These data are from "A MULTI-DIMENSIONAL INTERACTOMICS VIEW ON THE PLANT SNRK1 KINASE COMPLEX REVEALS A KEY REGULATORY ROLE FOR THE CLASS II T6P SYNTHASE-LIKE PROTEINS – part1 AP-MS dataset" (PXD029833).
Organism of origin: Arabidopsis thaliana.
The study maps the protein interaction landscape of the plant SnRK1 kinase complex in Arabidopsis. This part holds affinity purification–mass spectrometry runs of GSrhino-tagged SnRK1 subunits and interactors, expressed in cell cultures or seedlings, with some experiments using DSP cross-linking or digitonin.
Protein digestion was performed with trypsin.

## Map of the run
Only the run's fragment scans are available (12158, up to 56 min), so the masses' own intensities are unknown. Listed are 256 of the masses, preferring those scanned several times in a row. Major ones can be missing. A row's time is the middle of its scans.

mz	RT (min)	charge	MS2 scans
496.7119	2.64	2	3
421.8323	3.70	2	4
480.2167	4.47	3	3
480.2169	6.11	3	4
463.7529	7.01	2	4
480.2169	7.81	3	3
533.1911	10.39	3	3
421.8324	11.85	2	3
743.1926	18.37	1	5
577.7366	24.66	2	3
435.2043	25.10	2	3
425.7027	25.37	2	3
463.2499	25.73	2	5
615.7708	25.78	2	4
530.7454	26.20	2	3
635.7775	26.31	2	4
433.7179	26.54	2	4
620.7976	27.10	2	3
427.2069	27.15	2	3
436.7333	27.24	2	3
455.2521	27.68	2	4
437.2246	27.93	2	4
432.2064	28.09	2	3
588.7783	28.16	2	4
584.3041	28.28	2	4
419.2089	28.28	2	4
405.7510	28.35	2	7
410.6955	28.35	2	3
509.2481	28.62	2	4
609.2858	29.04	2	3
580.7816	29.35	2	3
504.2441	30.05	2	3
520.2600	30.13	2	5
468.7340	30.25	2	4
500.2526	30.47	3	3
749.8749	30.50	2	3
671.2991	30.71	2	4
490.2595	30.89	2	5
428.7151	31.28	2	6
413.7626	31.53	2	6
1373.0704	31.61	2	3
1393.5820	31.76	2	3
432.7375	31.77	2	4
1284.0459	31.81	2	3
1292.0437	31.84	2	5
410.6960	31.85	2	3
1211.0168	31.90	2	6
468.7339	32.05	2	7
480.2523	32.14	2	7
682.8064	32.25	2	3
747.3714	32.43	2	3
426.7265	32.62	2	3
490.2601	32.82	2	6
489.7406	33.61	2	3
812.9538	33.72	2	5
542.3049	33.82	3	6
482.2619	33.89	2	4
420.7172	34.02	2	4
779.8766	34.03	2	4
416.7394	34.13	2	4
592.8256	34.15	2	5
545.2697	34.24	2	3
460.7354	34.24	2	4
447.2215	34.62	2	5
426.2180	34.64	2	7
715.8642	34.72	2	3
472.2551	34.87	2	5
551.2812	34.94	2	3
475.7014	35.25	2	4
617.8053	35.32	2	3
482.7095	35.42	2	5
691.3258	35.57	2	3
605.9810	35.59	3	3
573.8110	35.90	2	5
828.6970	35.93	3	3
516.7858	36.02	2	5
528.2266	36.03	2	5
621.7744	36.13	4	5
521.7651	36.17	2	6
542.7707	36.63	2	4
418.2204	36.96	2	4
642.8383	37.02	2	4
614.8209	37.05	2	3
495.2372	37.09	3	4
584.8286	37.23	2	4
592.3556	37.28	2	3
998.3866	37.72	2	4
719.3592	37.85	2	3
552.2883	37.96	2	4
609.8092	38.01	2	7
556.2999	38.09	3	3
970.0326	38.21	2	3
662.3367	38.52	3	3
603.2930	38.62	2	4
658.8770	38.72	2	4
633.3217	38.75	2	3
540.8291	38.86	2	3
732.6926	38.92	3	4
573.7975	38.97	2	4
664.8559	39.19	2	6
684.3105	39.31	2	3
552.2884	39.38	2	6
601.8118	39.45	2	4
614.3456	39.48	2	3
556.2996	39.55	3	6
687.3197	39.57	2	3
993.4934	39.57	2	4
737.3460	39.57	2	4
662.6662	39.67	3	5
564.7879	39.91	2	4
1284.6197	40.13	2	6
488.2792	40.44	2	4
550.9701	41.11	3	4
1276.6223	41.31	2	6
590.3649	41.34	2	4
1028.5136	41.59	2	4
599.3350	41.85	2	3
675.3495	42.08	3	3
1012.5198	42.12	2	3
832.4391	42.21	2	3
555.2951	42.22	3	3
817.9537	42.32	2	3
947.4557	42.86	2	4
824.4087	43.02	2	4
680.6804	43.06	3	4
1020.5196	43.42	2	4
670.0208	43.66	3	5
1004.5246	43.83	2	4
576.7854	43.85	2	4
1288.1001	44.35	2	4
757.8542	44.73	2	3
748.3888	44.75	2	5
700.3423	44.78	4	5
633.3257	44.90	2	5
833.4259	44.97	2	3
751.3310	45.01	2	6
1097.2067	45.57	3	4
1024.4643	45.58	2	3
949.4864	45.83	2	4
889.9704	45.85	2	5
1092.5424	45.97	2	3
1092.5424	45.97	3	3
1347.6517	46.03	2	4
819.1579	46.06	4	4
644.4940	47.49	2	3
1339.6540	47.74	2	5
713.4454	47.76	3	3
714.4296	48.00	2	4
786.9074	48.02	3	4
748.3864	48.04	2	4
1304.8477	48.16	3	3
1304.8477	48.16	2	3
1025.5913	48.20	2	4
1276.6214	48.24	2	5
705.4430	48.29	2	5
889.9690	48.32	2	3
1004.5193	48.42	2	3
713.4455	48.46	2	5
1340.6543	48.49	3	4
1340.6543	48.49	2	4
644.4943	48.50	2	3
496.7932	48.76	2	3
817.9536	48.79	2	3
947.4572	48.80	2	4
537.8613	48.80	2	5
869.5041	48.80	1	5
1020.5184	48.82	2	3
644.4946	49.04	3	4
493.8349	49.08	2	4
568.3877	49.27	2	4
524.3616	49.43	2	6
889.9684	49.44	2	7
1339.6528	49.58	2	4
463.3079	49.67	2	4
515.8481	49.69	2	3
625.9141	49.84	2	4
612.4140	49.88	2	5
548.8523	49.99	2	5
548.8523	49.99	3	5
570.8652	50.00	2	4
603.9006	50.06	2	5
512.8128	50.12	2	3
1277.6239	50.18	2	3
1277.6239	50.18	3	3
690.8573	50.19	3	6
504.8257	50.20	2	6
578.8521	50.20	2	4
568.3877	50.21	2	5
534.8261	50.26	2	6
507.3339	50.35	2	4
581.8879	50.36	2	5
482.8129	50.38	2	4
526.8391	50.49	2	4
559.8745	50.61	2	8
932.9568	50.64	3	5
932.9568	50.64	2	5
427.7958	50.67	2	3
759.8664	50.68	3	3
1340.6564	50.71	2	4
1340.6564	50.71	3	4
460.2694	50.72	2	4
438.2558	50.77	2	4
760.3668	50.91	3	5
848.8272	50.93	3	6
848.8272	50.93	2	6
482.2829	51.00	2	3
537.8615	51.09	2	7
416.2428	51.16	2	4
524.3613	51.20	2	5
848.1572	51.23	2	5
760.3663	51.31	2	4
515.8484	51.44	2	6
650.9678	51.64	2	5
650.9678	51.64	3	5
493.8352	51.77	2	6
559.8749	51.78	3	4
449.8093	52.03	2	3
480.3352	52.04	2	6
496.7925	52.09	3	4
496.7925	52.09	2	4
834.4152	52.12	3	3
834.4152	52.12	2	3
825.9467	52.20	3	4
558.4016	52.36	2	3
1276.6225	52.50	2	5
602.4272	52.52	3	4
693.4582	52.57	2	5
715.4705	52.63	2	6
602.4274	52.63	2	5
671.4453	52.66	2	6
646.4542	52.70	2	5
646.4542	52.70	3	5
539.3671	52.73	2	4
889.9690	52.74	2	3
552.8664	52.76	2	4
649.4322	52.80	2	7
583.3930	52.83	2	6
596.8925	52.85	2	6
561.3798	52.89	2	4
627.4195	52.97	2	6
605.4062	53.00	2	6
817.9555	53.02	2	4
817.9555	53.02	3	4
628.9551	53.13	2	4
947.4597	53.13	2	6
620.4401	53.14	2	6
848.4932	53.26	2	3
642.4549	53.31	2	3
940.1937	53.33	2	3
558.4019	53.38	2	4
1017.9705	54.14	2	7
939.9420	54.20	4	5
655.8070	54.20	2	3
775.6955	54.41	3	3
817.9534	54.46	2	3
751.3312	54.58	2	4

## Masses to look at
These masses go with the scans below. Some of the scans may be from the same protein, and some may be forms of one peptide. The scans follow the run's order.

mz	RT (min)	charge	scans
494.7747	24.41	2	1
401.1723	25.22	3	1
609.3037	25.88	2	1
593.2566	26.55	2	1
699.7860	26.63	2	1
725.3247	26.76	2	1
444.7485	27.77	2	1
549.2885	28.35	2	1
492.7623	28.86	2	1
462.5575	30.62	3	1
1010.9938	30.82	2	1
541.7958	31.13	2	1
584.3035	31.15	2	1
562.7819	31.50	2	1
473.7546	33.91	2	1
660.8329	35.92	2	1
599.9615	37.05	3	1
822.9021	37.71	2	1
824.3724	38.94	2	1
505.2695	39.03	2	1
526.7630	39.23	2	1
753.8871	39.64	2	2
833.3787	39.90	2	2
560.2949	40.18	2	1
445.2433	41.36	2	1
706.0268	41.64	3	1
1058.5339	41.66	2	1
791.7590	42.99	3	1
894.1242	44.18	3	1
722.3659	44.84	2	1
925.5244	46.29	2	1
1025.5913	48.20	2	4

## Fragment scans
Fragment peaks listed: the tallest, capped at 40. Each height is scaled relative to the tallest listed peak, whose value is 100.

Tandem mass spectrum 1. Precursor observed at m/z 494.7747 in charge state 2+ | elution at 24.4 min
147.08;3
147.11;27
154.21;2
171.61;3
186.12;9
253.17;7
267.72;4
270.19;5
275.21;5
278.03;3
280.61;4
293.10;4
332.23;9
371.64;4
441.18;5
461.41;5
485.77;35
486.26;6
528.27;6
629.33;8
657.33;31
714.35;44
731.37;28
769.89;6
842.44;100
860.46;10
Plausible peptides:
- LREEEGKK, very strong
Source protein: Ubiquitin carboxyl-terminal hydrolase 6 (UBP6, Q949Y0)
Annotation:
y1 147.11
GK internal 186.12
b2-17 253.17
b2 270.19
y2 275.21
y3 332.23
precursor-18(2+) 485.77
precursor-17(2+) 486.26
b4 528.27
a5 629.33
b5 657.33
b6 714.35
b7 842.44

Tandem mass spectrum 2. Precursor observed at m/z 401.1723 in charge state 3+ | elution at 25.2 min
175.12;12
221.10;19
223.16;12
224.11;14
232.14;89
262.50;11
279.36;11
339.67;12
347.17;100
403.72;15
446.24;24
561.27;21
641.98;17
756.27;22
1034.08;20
Plausible peptides:
- GAM[Oxidation]HNGGDVDGR, strong
Source protein: Cleavage and polyadenylation specificity factor subunit 2 (CPSF100, Q9LKF9)
Annotation:
y1 175.12
y2 232.14
y3 347.17
y4 446.24
y5 561.27
b8 756.27

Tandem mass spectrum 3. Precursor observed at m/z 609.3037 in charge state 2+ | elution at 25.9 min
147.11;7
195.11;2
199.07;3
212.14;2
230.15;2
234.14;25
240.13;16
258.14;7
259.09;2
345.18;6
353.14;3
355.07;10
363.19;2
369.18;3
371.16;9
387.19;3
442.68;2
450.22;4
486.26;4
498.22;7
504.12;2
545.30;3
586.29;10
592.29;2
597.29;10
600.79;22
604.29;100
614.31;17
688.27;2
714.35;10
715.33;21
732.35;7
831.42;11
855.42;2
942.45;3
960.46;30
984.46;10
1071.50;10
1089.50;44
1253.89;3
Plausible peptides:
- KEEVQPGSESK, very strong
Source protein: Mitochondrial import inner membrane translocase subunit TIM17-2 (TIM17-2, Q9SP35)
Annotation:
y1 147.11
a2 230.15
y2 234.14
b2-18 240.13
b2 258.14
EE internal 259.09
y3-18 345.18
y3 363.19
b3-18 369.18
PGSE internal 371.16
b3 387.19
y4 450.22
b4 486.26
y6-18 586.29
b5-17 597.29
precursor-17(2+) 600.79
y6 604.29
b5 614.31
y7-18 714.35
y7-17 715.33
y7 732.35
y8 831.42
b8 855.42
y9-18 942.45
y9 960.46
b9 984.46
b10 1071.50
y10 1089.50

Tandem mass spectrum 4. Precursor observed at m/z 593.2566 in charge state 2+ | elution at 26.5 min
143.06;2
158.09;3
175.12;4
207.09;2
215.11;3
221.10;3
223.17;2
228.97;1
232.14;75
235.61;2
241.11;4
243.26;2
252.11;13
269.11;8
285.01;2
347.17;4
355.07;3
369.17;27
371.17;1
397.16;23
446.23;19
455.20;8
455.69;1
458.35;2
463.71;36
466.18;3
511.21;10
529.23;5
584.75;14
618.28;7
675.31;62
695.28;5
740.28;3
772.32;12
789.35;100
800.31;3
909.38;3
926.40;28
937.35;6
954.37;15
Relative to scan 2, the neutral mass is about 16.00 Da lighter. Shared peaks include that scan's y1, y2, y3 and y4. Moved by the same mass: that scan's b8 to 740.28.
Plausible peptides:
- GAMHNGGDVDGR, very strong
Source protein: Cleavage and polyadenylation specificity factor subunit 2 (CPSF100, Q9LKF9)
Annotation:
y1-17 158.09
y1 175.12
y2-17 215.11
y2 232.14
MH-28 internal 241.11
HN internal 252.11
MH internal 269.11
y3 347.17
a4 369.17
b4 397.16
y4 446.23
y9-17(2+) 455.20
y9(2+) 463.71
b5 511.21
y10(2+) 529.23
precursor-17(2+) 584.75
y6 618.28
y7 675.31
b8 740.28
y8-17 772.32
y8 789.35
y9-17 909.38
y9 926.40
b10-17 937.35
b10 954.37

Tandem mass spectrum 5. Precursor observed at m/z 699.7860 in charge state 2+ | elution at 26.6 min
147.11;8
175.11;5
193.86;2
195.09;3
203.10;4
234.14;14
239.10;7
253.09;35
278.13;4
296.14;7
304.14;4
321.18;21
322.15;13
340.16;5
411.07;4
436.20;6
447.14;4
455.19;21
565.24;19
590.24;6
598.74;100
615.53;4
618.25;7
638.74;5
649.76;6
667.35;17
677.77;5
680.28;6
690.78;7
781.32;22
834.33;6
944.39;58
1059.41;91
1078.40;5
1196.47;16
Plausible peptides:
- TTHDYTDEDSSK, very strong
Source protein: Protein BASIC PENTACYSTEINE6 (BPC6, Q8L999)
Annotation:
y1 147.11
a2 175.11
b2 203.10
y2 234.14
HD internal 253.09
y3 321.18
b3-18 322.15
b3 340.16
y4 436.20
b4 455.19
y5 565.24
y10(2+) 598.74
b5 618.25
y6 680.28
precursor-18(2+) 690.78
y7 781.32
b7 834.33
y8 944.39
y9 1059.41
b9 1078.40
y10 1196.47

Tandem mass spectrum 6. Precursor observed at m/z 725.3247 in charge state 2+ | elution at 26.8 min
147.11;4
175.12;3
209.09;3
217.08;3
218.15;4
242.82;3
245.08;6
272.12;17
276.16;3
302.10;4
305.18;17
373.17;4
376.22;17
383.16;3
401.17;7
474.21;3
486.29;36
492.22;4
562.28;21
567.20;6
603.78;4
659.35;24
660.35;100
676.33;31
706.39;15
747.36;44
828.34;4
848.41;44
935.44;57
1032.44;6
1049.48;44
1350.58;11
Plausible peptides:
- VGDENSTANGEASAK, very strong
Source protein: Small-subunit processome Utp12 domain-containing protein (At3g21540, A0A654FBA3)
Annotation:
y1 147.11
DE-28 internal 217.08
y2 218.15
DE internal 245.08
b3 272.12
GDE internal 302.10
y3 305.18
a4 373.17
y4 376.22
b4-18 383.16
b4 401.17
y6 562.28
y7 676.33
y8 747.36
y9 848.41
y10 935.44
y11 1049.48
y14 1350.58

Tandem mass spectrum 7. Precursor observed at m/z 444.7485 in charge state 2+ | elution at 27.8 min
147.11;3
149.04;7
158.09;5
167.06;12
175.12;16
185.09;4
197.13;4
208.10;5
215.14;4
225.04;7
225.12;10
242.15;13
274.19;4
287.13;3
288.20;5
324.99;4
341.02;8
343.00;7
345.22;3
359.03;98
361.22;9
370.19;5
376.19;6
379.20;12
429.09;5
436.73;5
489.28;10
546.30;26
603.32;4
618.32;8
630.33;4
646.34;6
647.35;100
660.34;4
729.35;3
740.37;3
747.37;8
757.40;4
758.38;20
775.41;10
Plausible peptides:
- LQTGQSVR, very strong
Source protein: 110 kDa U5 small nuclear ribonucleoprotein component CLO (CLO, Q9LNC5) (or a close relative)
Annotation:
y1-17 158.09
y1 175.12
b2-17 225.12
b2 242.15
y2 274.19
QTG internal 287.13
y3 361.22
y7-18(2+) 379.20
y4 489.28
y5 546.30
y6 647.35
y7-18 757.40
y7-17 758.38
y7 775.41

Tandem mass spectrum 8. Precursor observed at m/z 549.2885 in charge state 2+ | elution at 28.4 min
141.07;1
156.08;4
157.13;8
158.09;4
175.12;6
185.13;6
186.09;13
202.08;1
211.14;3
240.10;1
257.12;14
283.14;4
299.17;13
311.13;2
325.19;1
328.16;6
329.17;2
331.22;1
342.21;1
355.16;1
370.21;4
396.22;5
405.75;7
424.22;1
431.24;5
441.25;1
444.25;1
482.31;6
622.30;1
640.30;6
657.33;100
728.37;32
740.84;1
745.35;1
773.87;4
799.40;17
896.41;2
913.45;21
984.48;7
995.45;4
Plausible peptides:
- LANAAPEQQR, very strong
Source protein: Polyadenylate-binding protein 8 (PAB8, Q9FXA2)
Annotation:
a2 157.13
y1-17 158.09
y1 175.12
b2 185.13
AN internal 186.09
QQ internal 257.12
b3 299.17
ANAA internal 328.16
y5(2+) 329.17
a4 342.21
PEQ internal 355.16
b4 370.21
b5-17 424.22
y3 431.24
b5 441.25
y5-17 640.30
y5 657.33
y6 728.37
y7 799.40
y8 913.45
y9 984.48

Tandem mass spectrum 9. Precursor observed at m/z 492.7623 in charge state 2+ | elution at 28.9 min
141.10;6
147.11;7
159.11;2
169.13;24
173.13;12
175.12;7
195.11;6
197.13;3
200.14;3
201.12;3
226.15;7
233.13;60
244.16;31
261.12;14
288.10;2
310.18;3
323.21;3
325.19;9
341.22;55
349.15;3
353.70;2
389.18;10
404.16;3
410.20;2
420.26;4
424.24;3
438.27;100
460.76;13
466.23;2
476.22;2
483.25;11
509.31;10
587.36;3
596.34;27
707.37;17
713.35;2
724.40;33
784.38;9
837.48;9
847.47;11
Plausible peptides:
- M[Oxidation]LQSAPPPK, very strong
Source protein: Cleavage and polyadenylation specificity factor subunit 2 (CPSF100, Q9LKF9)
Annotation:
y1 147.11
PP internal 195.11
b2-64 197.13
y2-18 226.15
a2 233.13
y2 244.16
b2 261.12
y3-18 323.21
b3-64 325.19
y3 341.22
y7-18(2+) 353.70
b3 389.18
y4-18 420.26
y4 438.27
precursor-64(2+) 460.76
b4 476.22
b5-64 483.25
y5 509.31
y6 596.34
y7-17 707.37
y7 724.40
y8 837.48

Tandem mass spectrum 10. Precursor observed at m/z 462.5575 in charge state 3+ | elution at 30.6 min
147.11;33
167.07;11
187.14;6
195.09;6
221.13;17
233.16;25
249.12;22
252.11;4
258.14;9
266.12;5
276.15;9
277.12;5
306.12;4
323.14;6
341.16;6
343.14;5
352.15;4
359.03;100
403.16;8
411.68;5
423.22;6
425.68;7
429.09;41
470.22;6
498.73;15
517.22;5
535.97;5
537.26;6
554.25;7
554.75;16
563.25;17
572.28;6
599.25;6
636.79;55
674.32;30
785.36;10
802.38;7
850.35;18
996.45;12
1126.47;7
Plausible peptides:
- IFEGHQHNFEK, very strong
Source protein: At2g43770 (At2g43770, O22826)
Annotation:
y1 147.11
GH internal 195.09
a2 233.16
FE-28 internal 249.12
HN internal 252.11
y2-18 258.14
HQ internal 266.12
y2 276.15
FE internal 277.12
GHQ internal 323.14
y3 423.22
y7(2+) 470.22
y8(2+) 498.73
HQHN internal 517.22
y4 537.26
y9-18(2+) 554.25
y9(2+) 563.25
y10(2+) 636.79
y5 674.32
y6-17 785.36
y6 802.38
y8 996.45

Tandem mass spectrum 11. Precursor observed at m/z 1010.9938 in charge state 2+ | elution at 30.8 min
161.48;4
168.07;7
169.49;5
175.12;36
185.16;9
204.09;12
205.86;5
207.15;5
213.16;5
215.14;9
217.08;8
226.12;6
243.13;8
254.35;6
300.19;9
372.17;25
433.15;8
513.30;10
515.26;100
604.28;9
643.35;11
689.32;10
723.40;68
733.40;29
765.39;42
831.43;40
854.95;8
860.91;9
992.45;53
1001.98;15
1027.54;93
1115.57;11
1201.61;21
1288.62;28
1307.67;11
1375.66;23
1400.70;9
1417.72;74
Plausible peptides:
- VISETDSSSSPVSTKPQDR with an M+1 precursor, very strong
Source protein: Uric acid degradation bifunctional protein TTL (TTL, Q9LVM5)
Annotation:
y1 175.12
a2 185.16
b2 213.16
SE internal 217.08
PQ internal 226.12
b3 300.19
SETD internal 433.15
PVSTK internal 513.30
y4 515.26
y5 643.35
y7 831.43
y16(2+) 860.91
precursor-17(2+) 1001.98
y9 1027.54
y11 1201.61
y13 1375.66

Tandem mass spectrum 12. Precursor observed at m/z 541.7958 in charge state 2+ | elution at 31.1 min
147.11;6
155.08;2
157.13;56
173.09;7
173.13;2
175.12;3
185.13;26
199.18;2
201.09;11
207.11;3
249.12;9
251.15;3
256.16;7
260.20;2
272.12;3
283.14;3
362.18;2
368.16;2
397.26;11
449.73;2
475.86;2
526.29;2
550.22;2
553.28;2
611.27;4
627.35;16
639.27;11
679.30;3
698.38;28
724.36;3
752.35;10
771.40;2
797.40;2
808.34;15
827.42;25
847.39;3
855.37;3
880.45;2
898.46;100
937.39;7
Plausible peptides:
- AIAEATEHLK, very strong
Source protein: Cleavage and polyadenylation specificity factor subunit 2 (CPSF100, Q9LKF9)
Annotation:
y1 147.11
AT-18 internal 155.08
a2 157.13
AT internal 173.09
b2 185.13
AE internal 201.09
HL internal 251.15
b3 256.16
y2 260.20
AEA internal 272.12
TEH internal 368.16
y3 397.26
y8(2+) 449.73
y4 526.29
y5 627.35
y6 698.38
y7 827.42
y8-18 880.45
y8 898.46

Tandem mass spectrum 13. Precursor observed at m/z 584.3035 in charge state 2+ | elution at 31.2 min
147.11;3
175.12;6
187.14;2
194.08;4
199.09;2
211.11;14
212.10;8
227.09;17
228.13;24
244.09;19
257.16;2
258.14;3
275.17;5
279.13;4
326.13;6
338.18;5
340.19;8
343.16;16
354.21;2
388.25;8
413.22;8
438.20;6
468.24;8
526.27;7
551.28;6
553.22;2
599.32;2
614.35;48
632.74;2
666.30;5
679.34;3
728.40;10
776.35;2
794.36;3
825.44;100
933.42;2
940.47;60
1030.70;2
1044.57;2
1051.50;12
Plausible peptides:
- VQDPNPELQK, very strong
Source protein: 26S proteasome non-ATPase regulatory subunit 2 homolog A (RPN1A, Q9SIV2) (or a close relative)
Annotation:
y1 147.11
b2-17 211.11
PN internal 212.10
b2 228.13
QD internal 244.09
y2-18 257.16
y2-17 258.14
y2 275.17
b3-17 326.13
PEL internal 340.19
b3 343.16
y3 388.25
y7(2+) 413.22
PNPE internal 438.20
PELQ internal 468.24
PNPEL internal 551.28
y5 614.35
PNPELQ internal 679.34
y6 728.40
y7 825.44
y8 940.47
y9-17 1051.50

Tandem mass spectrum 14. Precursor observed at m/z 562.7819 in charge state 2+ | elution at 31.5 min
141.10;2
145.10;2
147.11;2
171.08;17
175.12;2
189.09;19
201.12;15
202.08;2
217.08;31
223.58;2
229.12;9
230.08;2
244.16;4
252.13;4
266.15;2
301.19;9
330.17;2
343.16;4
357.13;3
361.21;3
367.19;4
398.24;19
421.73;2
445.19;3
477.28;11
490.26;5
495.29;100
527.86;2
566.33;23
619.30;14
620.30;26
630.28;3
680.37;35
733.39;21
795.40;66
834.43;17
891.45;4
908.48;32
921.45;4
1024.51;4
Plausible peptides:
- TDLDNAPPGPK, very strong
Source protein: Cleavage and polyadenylation specificity factor subunit 2 (CPSF100, Q9LKF9)
Annotation:
y1 147.11
a2 189.09
DL-28 internal 201.12
b2 217.08
DL internal 229.12
DN internal 230.08
y2 244.16
PPG internal 252.13
APP internal 266.15
y3 301.19
b3 330.17
LDN internal 343.16
y4 398.24
b4 445.19
y5 495.29
y6 566.33
b6 630.28
y7 680.37
y8 795.40
y9-17 891.45
y9 908.48
Another precursor seems to contribute: GGSSTIEESVR, charge 2, m/z 561.27; its peaks: y1 175.12, b3 202.08, y3 361.21, y4 490.26, y5 619.30

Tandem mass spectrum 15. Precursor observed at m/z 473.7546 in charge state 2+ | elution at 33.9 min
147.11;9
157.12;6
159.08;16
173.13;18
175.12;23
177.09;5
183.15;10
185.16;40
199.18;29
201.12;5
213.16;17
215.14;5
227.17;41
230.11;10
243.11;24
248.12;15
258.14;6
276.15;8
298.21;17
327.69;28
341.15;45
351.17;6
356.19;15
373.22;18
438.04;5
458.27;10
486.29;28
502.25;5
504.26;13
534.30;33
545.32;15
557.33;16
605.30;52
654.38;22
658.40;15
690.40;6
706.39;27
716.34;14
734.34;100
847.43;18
Plausible peptides:
- VLETMPTR, very strong
Source protein: Large ribosomal subunit protein uL10c (RPL10, Q9FY50)
Annotation:
y1 175.12
a2 185.16
b2 213.16
y3-17 356.19
y3 373.22
y4 504.26
y5 605.30
y6-18 716.34
y6 734.34
y7 847.43

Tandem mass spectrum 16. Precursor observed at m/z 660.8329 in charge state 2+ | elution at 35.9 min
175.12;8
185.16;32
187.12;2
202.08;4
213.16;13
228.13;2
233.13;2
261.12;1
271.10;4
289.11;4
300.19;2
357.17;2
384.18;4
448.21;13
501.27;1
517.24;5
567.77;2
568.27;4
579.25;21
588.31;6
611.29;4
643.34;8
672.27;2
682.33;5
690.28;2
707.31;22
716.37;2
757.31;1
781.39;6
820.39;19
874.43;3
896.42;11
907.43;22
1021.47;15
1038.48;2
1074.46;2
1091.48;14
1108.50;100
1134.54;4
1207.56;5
Plausible peptides:
- LVSNSLQMGTDR, very strong
Source protein: 5'-3' exoribonuclease 3 (XRN3, Q9FQ03)
Annotation:
y1 175.12
a2 185.16
SN internal 202.08
b2 213.16
SNS-18 internal 271.10
SNS internal 289.11
b3 300.19
y4 448.21
b5 501.27
y5 579.25
y6-17 690.28
y6 707.31
y7 820.39
y8 907.43
y9 1021.47
y10-17 1091.48
y10 1108.50
y11 1207.56

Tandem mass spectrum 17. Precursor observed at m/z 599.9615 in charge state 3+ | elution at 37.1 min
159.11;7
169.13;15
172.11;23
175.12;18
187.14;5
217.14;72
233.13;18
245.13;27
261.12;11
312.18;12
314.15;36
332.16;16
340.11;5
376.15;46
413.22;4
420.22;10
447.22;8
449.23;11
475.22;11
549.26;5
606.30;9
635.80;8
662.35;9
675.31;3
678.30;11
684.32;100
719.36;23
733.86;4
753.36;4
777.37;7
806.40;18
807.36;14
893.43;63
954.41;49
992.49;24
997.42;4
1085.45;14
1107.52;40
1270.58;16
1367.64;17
Plausible peptides:
- MLSVPYDVSSGGGVHHR, very strong
Source protein: Polyadenylate-binding protein 8 (PAB8, Q9FXA2)
Annotation:
y1 175.12
a2 217.14
PY-28 internal 233.13
b2 245.13
PY internal 261.12
y2 312.18
b3-18 314.15
b3 332.16
PYD internal 376.15
b4-18 413.22
y9(2+) 447.22
y3 449.23
VPYD internal 475.22
y12(2+) 635.80
y6 662.35
y13(2+) 684.32
y7 719.36
y14(2+) 733.86
y15(2+) 777.37
y8 806.40
y9 893.43
y11 1107.52
y12 1270.58
y13 1367.64

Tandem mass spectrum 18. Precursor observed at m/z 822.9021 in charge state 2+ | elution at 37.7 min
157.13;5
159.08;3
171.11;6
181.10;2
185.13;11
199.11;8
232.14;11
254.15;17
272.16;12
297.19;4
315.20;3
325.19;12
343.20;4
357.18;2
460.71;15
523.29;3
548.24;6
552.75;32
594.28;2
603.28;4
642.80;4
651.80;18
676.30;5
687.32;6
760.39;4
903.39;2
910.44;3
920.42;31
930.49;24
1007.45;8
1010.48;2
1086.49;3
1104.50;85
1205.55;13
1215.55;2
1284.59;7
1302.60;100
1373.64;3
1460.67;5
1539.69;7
Plausible peptides:
- LASAPTPSPFQSNDGR, very strong
Source protein: 5'-3' exoribonuclease 3 (XRN3, Q9FQ03)
Annotation:
a2 157.13
PT-28 internal 171.11
PT-18 internal 181.10
b2 185.13
PT internal 199.11
y2 232.14
b3-18 254.15
b3 272.16
a4 315.20
b4-18 325.19
b4 343.20
SAPT internal 357.18
y8(2+) 460.71
b6-18 523.29
y5 548.24
y10(2+) 552.75
y11-18(2+) 594.28
y11(2+) 603.28
y12-18(2+) 642.80
y12(2+) 651.80
y6 676.30
y13(2+) 687.32
y8-17 903.39
y8 920.42
y9 1007.45
y10-18 1086.49
y10 1104.50
y11 1205.55
y12-18 1284.59
y12 1302.60
y13 1373.64
y14 1460.67

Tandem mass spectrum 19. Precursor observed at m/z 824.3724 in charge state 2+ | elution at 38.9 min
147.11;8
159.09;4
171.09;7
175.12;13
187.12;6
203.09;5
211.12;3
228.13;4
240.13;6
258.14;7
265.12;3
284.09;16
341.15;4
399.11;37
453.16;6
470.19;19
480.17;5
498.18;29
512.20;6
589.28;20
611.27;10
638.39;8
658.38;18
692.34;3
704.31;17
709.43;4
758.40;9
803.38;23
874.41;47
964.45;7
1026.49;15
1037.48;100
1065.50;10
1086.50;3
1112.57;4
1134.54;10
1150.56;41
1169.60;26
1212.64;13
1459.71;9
Plausible peptides:
- D[Dehydrated]GEDVIYAVDYNHR, weak
- DGE[Dehydrated]DVIYAVDYNHR, very weak
- DGED[Dehydrated]VIYAVDYNHR, very weak
Source protein: Cleavage and polyadenylation specificity factor subunit 2 (CPSF100, Q9LKF9)
Annotation (top candidate):
y1 175.12
b3 284.09
b4 399.11
a5 470.19
b5-18 480.17
b5 498.18
y4 589.28
b6 611.27
y5 704.31
y6 803.38
y7 874.41
y8 1037.48
y9 1150.56

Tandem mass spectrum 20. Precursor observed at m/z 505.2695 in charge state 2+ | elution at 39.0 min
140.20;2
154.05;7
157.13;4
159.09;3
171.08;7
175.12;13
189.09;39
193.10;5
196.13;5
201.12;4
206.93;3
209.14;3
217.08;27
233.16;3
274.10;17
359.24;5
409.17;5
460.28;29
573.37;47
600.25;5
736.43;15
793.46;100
Plausible peptides:
- SEGYLTLAR, very strong
Source protein: 26S proteasome non-ATPase regulatory subunit 2 homolog A (RPN1A, Q9SIV2) (or a close relative)
Annotation:
y1 175.12
a2 189.09
b2 217.08
b3 274.10
y3 359.24
y4 460.28
y5 573.37
y6 736.43
y7 793.46

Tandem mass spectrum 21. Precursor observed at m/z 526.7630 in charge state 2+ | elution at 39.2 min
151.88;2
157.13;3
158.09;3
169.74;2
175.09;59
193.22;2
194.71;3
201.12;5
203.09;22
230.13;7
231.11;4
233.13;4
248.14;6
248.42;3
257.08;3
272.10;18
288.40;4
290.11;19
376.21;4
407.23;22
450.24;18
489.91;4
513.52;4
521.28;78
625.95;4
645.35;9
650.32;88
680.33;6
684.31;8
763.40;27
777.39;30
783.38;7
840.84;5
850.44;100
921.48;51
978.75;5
Plausible peptides:
- MASLEAGFAR, very strong
Source protein: Cleavage and polyadenylation specificity factor subunit 2 (CPSF100, Q9LKF9)
Annotation:
y1-17 158.09
SL internal 201.12
b2 203.09
b3-18 272.10
b3 290.11
y4 450.24
y5 521.28
y6 650.32
y7 763.40
y8 850.44
y9 921.48

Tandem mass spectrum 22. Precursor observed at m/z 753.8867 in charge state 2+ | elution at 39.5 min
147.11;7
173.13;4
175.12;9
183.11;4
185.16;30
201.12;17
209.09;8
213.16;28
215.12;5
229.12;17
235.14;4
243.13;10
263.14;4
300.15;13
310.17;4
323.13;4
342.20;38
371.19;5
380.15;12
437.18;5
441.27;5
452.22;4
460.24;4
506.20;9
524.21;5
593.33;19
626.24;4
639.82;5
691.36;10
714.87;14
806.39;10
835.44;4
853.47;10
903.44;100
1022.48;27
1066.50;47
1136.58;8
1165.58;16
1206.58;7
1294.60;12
Plausible peptides:
- VLEVYPDNSETLK, very strong
Source protein: a variant or close relative of Protein CTR9 homolog (VIP6, B5X0I6)
Annotation:
y1 147.11
a2 185.16
EV-28 internal 201.12
b2 213.16
EV internal 229.12
VY-28 internal 235.14
LE internal 243.13
VY internal 263.14
b3 342.20
b4 441.27
y8(2+) 452.22
y6 691.36
y7 806.39
y8 903.44
y9 1066.50
y10 1165.58
y11 1294.60

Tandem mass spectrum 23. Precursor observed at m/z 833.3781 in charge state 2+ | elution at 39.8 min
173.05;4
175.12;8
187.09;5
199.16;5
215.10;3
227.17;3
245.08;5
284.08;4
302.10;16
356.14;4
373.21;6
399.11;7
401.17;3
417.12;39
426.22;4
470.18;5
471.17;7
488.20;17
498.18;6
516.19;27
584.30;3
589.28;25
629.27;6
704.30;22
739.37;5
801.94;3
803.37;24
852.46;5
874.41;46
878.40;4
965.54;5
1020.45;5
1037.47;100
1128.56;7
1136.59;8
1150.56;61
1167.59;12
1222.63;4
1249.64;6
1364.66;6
Plausible peptides:
- DGEDVIYAVDYNHR, very strong
Source protein: Cleavage and polyadenylation specificity factor subunit 2 (CPSF100, Q9LKF9)
Annotation:
b2 173.05
y1 175.12
DV internal 215.10
ED internal 245.08
b3-18 284.08
b3 302.10
b4-18 399.11
GEDV internal 401.17
b4 417.12
y3 426.22
a5 488.20
b5-18 498.18
b5 516.19
y4 589.28
b6 629.27
y5 704.30
y6 803.37
y7 874.41
y8-17 1020.45
y8 1037.47
y9 1150.56
y10 1249.64
y11 1364.66
Another precursor seems to contribute: LLAM[Oxidation]EQLLTQHPEK, charge 2, m/z 833.94; its peaks: b2 227.17, y3 373.21, y6 739.37, y7 852.46, y8 965.54, y10 1222.63

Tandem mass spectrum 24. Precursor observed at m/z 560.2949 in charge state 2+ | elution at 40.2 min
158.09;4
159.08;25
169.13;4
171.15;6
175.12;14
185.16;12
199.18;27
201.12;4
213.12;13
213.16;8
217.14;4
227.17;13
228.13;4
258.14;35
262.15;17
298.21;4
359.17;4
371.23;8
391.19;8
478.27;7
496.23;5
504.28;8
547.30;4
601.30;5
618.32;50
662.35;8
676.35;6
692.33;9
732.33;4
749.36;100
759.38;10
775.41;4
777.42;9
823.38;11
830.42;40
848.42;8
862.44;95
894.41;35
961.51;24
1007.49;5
Plausible peptides:
- SAVLMNLESR, very strong
Source protein: Probable mitochondrial-processing peptidase subunit alpha-1, mitochondrial (MPPalpha1, Q9ZU25)
Annotation:
y1-17 158.09
b2 159.08
y1 175.12
VL-28 internal 185.16
VL internal 213.16
NL internal 228.13
b3 258.14
y2 262.15
LMN internal 359.17
b4 371.23
y3 391.19
y4 504.28
y5 618.32
y6-17 732.33
y6 749.36
y7 862.44
y8 961.51
Another precursor seems to contribute: LLAMEQM[Oxidation]LR, charge 2, m/z 560.80; its peaks: b2 227.17, b3 298.21, y5 692.33, y6 823.38, y7 894.41, y8 1007.49

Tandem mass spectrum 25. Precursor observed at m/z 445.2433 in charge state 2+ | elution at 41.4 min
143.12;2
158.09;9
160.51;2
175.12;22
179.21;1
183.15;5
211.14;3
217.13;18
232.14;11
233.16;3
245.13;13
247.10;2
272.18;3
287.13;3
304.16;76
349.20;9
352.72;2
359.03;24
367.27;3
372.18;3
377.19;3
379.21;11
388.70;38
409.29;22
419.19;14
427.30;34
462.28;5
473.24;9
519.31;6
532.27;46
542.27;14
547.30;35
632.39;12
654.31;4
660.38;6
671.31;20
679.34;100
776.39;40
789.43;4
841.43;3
Plausible peptides:
- LPFIDER, very strong
Source protein: 5'-3' exoribonuclease 3 (XRN3, Q9FQ03)
Annotation:
y1-17 158.09
y1 175.12
a2 183.15
b2 211.14
PF-28 internal 217.13
PF internal 245.13
y2-17 287.13
y2 304.16
y6(2+) 388.70
y3 419.19
PFID internal 473.24
y4 532.27
y5 679.34
y6 776.39

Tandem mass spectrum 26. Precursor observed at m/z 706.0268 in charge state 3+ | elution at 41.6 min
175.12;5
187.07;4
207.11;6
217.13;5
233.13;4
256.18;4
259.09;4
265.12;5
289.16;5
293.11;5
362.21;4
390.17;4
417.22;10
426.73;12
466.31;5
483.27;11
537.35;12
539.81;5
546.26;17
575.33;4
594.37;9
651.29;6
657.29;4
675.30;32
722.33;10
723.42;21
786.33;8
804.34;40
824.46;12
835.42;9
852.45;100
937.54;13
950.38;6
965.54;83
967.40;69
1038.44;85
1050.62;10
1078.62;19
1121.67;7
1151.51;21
Plausible peptides:
- RVPLAGEELIAYEEEQNR, very strong
Source protein: Cleavage and polyadenylation specificity factor subunit 2 (CPSF100, Q9LKF9)
Annotation:
y1 175.12
GE internal 187.07
b2 256.18
EE internal 259.09
YE-28 internal 265.12
y2 289.16
YE internal 293.11
b7(2+) 362.21
y3 417.22
b8(2+) 426.73
b4 466.31
b9(2+) 483.27
b5 537.35
b10(2+) 539.81
y4 546.26
b11(2+) 575.33
b6 594.37
y5-18 657.29
y5 675.30
y6-18 786.33
y6 804.34
a8 824.46
b8 852.45
a9 937.54
y7-17 950.38
b9 965.54
y7 967.40
y8 1038.44
a10 1050.62
b10 1078.62
Another precursor seems to contribute: M[Oxidation]LEWLASASDGSK, charge 2, m/z 705.83; its peaks: b3 390.17, y7 651.29, y8 722.33, y9 835.42

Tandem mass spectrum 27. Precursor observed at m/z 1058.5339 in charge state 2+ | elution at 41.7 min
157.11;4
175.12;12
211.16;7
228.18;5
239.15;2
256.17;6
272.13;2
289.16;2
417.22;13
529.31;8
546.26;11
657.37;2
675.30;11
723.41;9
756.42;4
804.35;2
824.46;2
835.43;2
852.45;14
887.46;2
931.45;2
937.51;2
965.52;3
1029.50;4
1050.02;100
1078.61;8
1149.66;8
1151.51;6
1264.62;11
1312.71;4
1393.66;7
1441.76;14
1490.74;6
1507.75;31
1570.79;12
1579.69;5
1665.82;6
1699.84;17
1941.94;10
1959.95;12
Same neutral mass as scan 26, in a different charge state and at about the same time. The peaks in common include scan 26's b9, b10, y1, y2, y3, y4, y5 and y6.
Plausible peptides:
- RVPLAGEELIAYEEEQNR, very strong
Source protein: Cleavage and polyadenylation specificity factor subunit 2 (CPSF100, Q9LKF9)
Annotation:
y1-18 157.11
y1 175.12
a2 228.18
b2-17 239.15
b2 256.17
y2-17 272.13
y2 289.16
y3 417.22
y4 546.26
y5 675.30
b7 723.41
y6 804.35
b8-17 835.43
b8 852.45
b9 965.52
precursor-17(2+) 1050.02
b10 1078.61
b11 1149.66
y9 1151.51
y10 1264.62
b12 1312.71
y11 1393.66
b13 1441.76
b14 1570.79
y13 1579.69
b15 1699.84
b17 1941.94
y17 1959.95

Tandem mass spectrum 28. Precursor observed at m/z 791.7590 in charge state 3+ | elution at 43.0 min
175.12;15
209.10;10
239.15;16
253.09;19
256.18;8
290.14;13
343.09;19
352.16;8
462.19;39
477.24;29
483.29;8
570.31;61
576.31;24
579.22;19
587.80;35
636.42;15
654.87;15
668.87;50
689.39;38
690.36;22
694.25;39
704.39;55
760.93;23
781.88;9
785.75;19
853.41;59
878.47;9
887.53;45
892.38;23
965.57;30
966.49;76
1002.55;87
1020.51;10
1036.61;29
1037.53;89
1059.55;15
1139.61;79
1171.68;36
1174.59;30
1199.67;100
Plausible peptides:
- VRPAVLITDAYHALYTNQTAR, very strong
Source protein: Cleavage and polyadenylation specificity factor subunit 2 (CPSF100, Q9LKF9)
Annotation:
y1 175.12
HA internal 209.10
b2-17 239.15
b2 256.18
b9(2+) 483.29
y10(2+) 587.80
b6 636.42
b12(2+) 668.87
b13(2+) 704.39
b14(2+) 760.93
precursor-18(3+) 785.75
y7 853.41
b9 965.57
y8 966.49
y9-17 1020.51
b10 1036.61
y9 1037.53
y19(2+) 1059.55
a11 1171.68
y10 1174.59
b11 1199.67

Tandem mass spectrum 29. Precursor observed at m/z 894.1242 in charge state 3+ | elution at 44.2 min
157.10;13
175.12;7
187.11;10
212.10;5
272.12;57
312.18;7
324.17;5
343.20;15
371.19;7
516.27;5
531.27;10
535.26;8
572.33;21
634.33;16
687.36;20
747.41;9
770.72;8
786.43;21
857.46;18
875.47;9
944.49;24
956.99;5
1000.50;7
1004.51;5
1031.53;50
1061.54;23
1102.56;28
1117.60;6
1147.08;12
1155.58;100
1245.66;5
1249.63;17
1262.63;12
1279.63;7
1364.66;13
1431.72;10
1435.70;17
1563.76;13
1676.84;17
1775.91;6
Plausible peptides:
- GVDVPNVSHVIQADFASSAVDFLHR, very strong
Source protein: DEAD-box ATP-dependent RNA helicase 22 (RH22, Q944S1)
Annotation:
b2 157.10
y1 175.12
VS internal 187.11
PN internal 212.10
b3 272.12
y2 312.18
VSH internal 324.17
a4 343.20
b4 371.19
y9(2+) 516.27
PNVSH internal 535.26
y4 572.33
PNVSHV internal 634.33
y5 687.36
y6 786.43
y7 857.46
y8 944.49
y17(2+) 956.99
y18(2+) 1000.50
b10 1004.51
y9 1031.53
y10 1102.56
b11 1117.60
y21-17(2+) 1147.08
y21(2+) 1155.58
b12 1245.66
y11 1249.63
y23(2+) 1262.63
y12 1364.66
b14 1431.72
y13 1435.70
y14 1563.76
y15 1676.84
y16 1775.91

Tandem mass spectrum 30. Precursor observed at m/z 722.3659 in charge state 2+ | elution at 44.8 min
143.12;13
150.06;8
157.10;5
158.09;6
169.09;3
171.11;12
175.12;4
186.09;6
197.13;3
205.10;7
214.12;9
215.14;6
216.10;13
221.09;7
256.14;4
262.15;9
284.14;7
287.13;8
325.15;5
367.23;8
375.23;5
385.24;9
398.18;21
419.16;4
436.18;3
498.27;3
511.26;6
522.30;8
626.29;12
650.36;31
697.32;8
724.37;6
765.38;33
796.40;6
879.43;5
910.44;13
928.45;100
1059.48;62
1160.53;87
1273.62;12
Plausible peptides:
- GLLTMYDQFLSR, very strong
Source protein: Cleavage and polyadenylation specificity factor subunit 2 (CPSF100, Q9LKF9)
Annotation:
a2 143.12
y1-17 158.09
b2 171.11
y1 175.12
LT-18 internal 197.13
LT internal 215.14
y2 262.15
b4-18 367.23
y3 375.23
b4 385.24
b5-18 498.27
y4 522.30
y5 650.36
y6 765.38
y7-18 910.44
y7 928.45
y8 1059.48
y9 1160.53
y10 1273.62

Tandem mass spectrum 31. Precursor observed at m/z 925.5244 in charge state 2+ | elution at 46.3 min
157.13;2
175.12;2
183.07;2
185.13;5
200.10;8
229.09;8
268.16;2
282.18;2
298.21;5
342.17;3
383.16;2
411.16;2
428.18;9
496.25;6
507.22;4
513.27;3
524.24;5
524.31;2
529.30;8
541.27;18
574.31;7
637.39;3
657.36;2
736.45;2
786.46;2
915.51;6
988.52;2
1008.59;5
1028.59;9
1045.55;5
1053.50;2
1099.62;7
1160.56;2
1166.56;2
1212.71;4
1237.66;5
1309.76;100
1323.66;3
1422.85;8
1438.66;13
Plausible peptides:
- AQNNLPLAIELVNEALK, very strong
Source protein: Protein CTR9 homolog (VIP6, B5X0I6)
Annotation:
LA-28 internal 157.13
b2-17 183.07
LA internal 185.13
b2 200.10
NN internal 229.09
PLA internal 282.18
LAI internal 298.21
NNL internal 342.17
b4-17 411.16
b4 428.18
a5 513.27
b5-17 524.24
b5 541.27
y5 574.31
PLAIEL internal 637.39
y7 786.46
y8 915.51
y9 1028.59
y10 1099.62
y11 1212.71
y12 1309.76
y13 1422.85

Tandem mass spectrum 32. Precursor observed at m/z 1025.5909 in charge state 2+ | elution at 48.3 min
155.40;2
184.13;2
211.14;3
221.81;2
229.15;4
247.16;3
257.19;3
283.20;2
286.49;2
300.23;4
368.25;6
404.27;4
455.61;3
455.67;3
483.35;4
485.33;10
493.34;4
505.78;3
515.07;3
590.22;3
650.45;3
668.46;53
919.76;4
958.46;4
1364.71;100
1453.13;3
Plausible peptides: none found

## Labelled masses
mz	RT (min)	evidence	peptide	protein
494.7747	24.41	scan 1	LREEEGKK	UBP6
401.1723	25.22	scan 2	GAM[Oxidation]HNGGDVDGR	CPSF100
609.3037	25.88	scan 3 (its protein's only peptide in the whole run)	KEEVQPGSESK	TIM17-2 (rests on one peptide)
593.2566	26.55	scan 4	GAMHNGGDVDGR	CPSF100
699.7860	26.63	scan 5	TTHDYTDEDSSK	BPC6
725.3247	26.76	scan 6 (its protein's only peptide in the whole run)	VGDENSTANGEASAK	Small-subunit processome Utp12 domain-containing protein (A0A654FBA3) (rests on one peptide)
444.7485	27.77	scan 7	LQTGQSVR	CLO (or a close relative)
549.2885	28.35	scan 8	LANAAPEQQR	PAB8
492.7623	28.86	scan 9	M[Oxidation]LQSAPPPK	CPSF100
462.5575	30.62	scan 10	IFEGHQHNFEK	At2g43770 (O22826)
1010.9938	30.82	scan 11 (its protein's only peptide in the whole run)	VISETDSSSSPVSTKPQDR with an M+1 precursor	TTL (rests on one peptide)
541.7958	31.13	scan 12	AIAEATEHLK	CPSF100
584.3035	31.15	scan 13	VQDPNPELQK	RPN1A (or a close relative)
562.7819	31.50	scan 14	TDLDNAPPGPK	CPSF100
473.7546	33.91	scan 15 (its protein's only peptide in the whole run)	VLETMPTR	RPL10 (rests on one peptide)
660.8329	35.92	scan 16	LVSNSLQMGTDR	XRN3
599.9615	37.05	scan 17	MLSVPYDVSSGGGVHHR	PAB8
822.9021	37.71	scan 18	LASAPTPSPFQSNDGR	XRN3
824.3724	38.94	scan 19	D[Dehydrated]GEDVIYAVDYNHR (site uncertain)	CPSF100
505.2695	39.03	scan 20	SEGYLTLAR	RPN1A (or a close relative)
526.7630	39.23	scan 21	MASLEAGFAR	CPSF100
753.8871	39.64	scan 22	VLEVYPDNSETLK	a variant or close relative of VIP6
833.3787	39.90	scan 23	DGEDVIYAVDYNHR	CPSF100
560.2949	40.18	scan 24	SAVLMNLESR	MPPalpha1
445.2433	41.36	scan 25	LPFIDER	XRN3
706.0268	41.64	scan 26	RVPLAGEELIAYEEEQNR	CPSF100
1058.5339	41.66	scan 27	RVPLAGEELIAYEEEQNR	CPSF100
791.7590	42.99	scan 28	VRPAVLITDAYHALYTNQTAR	CPSF100
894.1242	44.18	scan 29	GVDVPNVSHVIQADFASSAVDFLHR	RH22
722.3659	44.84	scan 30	GLLTMYDQFLSR	CPSF100
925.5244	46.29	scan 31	AQNNLPLAIELVNEALK	VIP6
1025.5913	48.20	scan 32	unlabelled	-

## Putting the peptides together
- Scans 2, 4, 9, 12, 14, 19, 21, 23, 26, 27, 28 and 30: 9 peptides of Cleavage and polyadenylation specificity factor subunit 2 (CPSF100, Q9LKF9). These scans cover residues 94-105, 165-178, 192-212, 312-322, 328-337, 365-373, 382-399, 498-509 and 570-579 of its 739 residues.
- Scans 8 and 17: 2 peptides of Polyadenylate-binding protein 8 (PAB8, Q9FXA2). These scans cover residues 548-564 and 581-590 of its 671 residues.
- Scans 13 and 20: 2 peptides of 26S proteasome non-ATPase regulatory subunit 2 homolog A (RPN1A, Q9SIV2). These scans cover residues 57-66 and 326-334 of its 891 residues. Each could also come from a close relative.
- Scans 16, 18 and 25: 3 peptides of 5'-3' exoribonuclease 3 (XRN3, Q9FQ03). These scans cover residues 453-468, 673-679 and 866-877 of its 1020 residues.
- Scans 22 and 31: 2 peptides of Protein CTR9 homolog (VIP6, B5X0I6) or of its close relatives.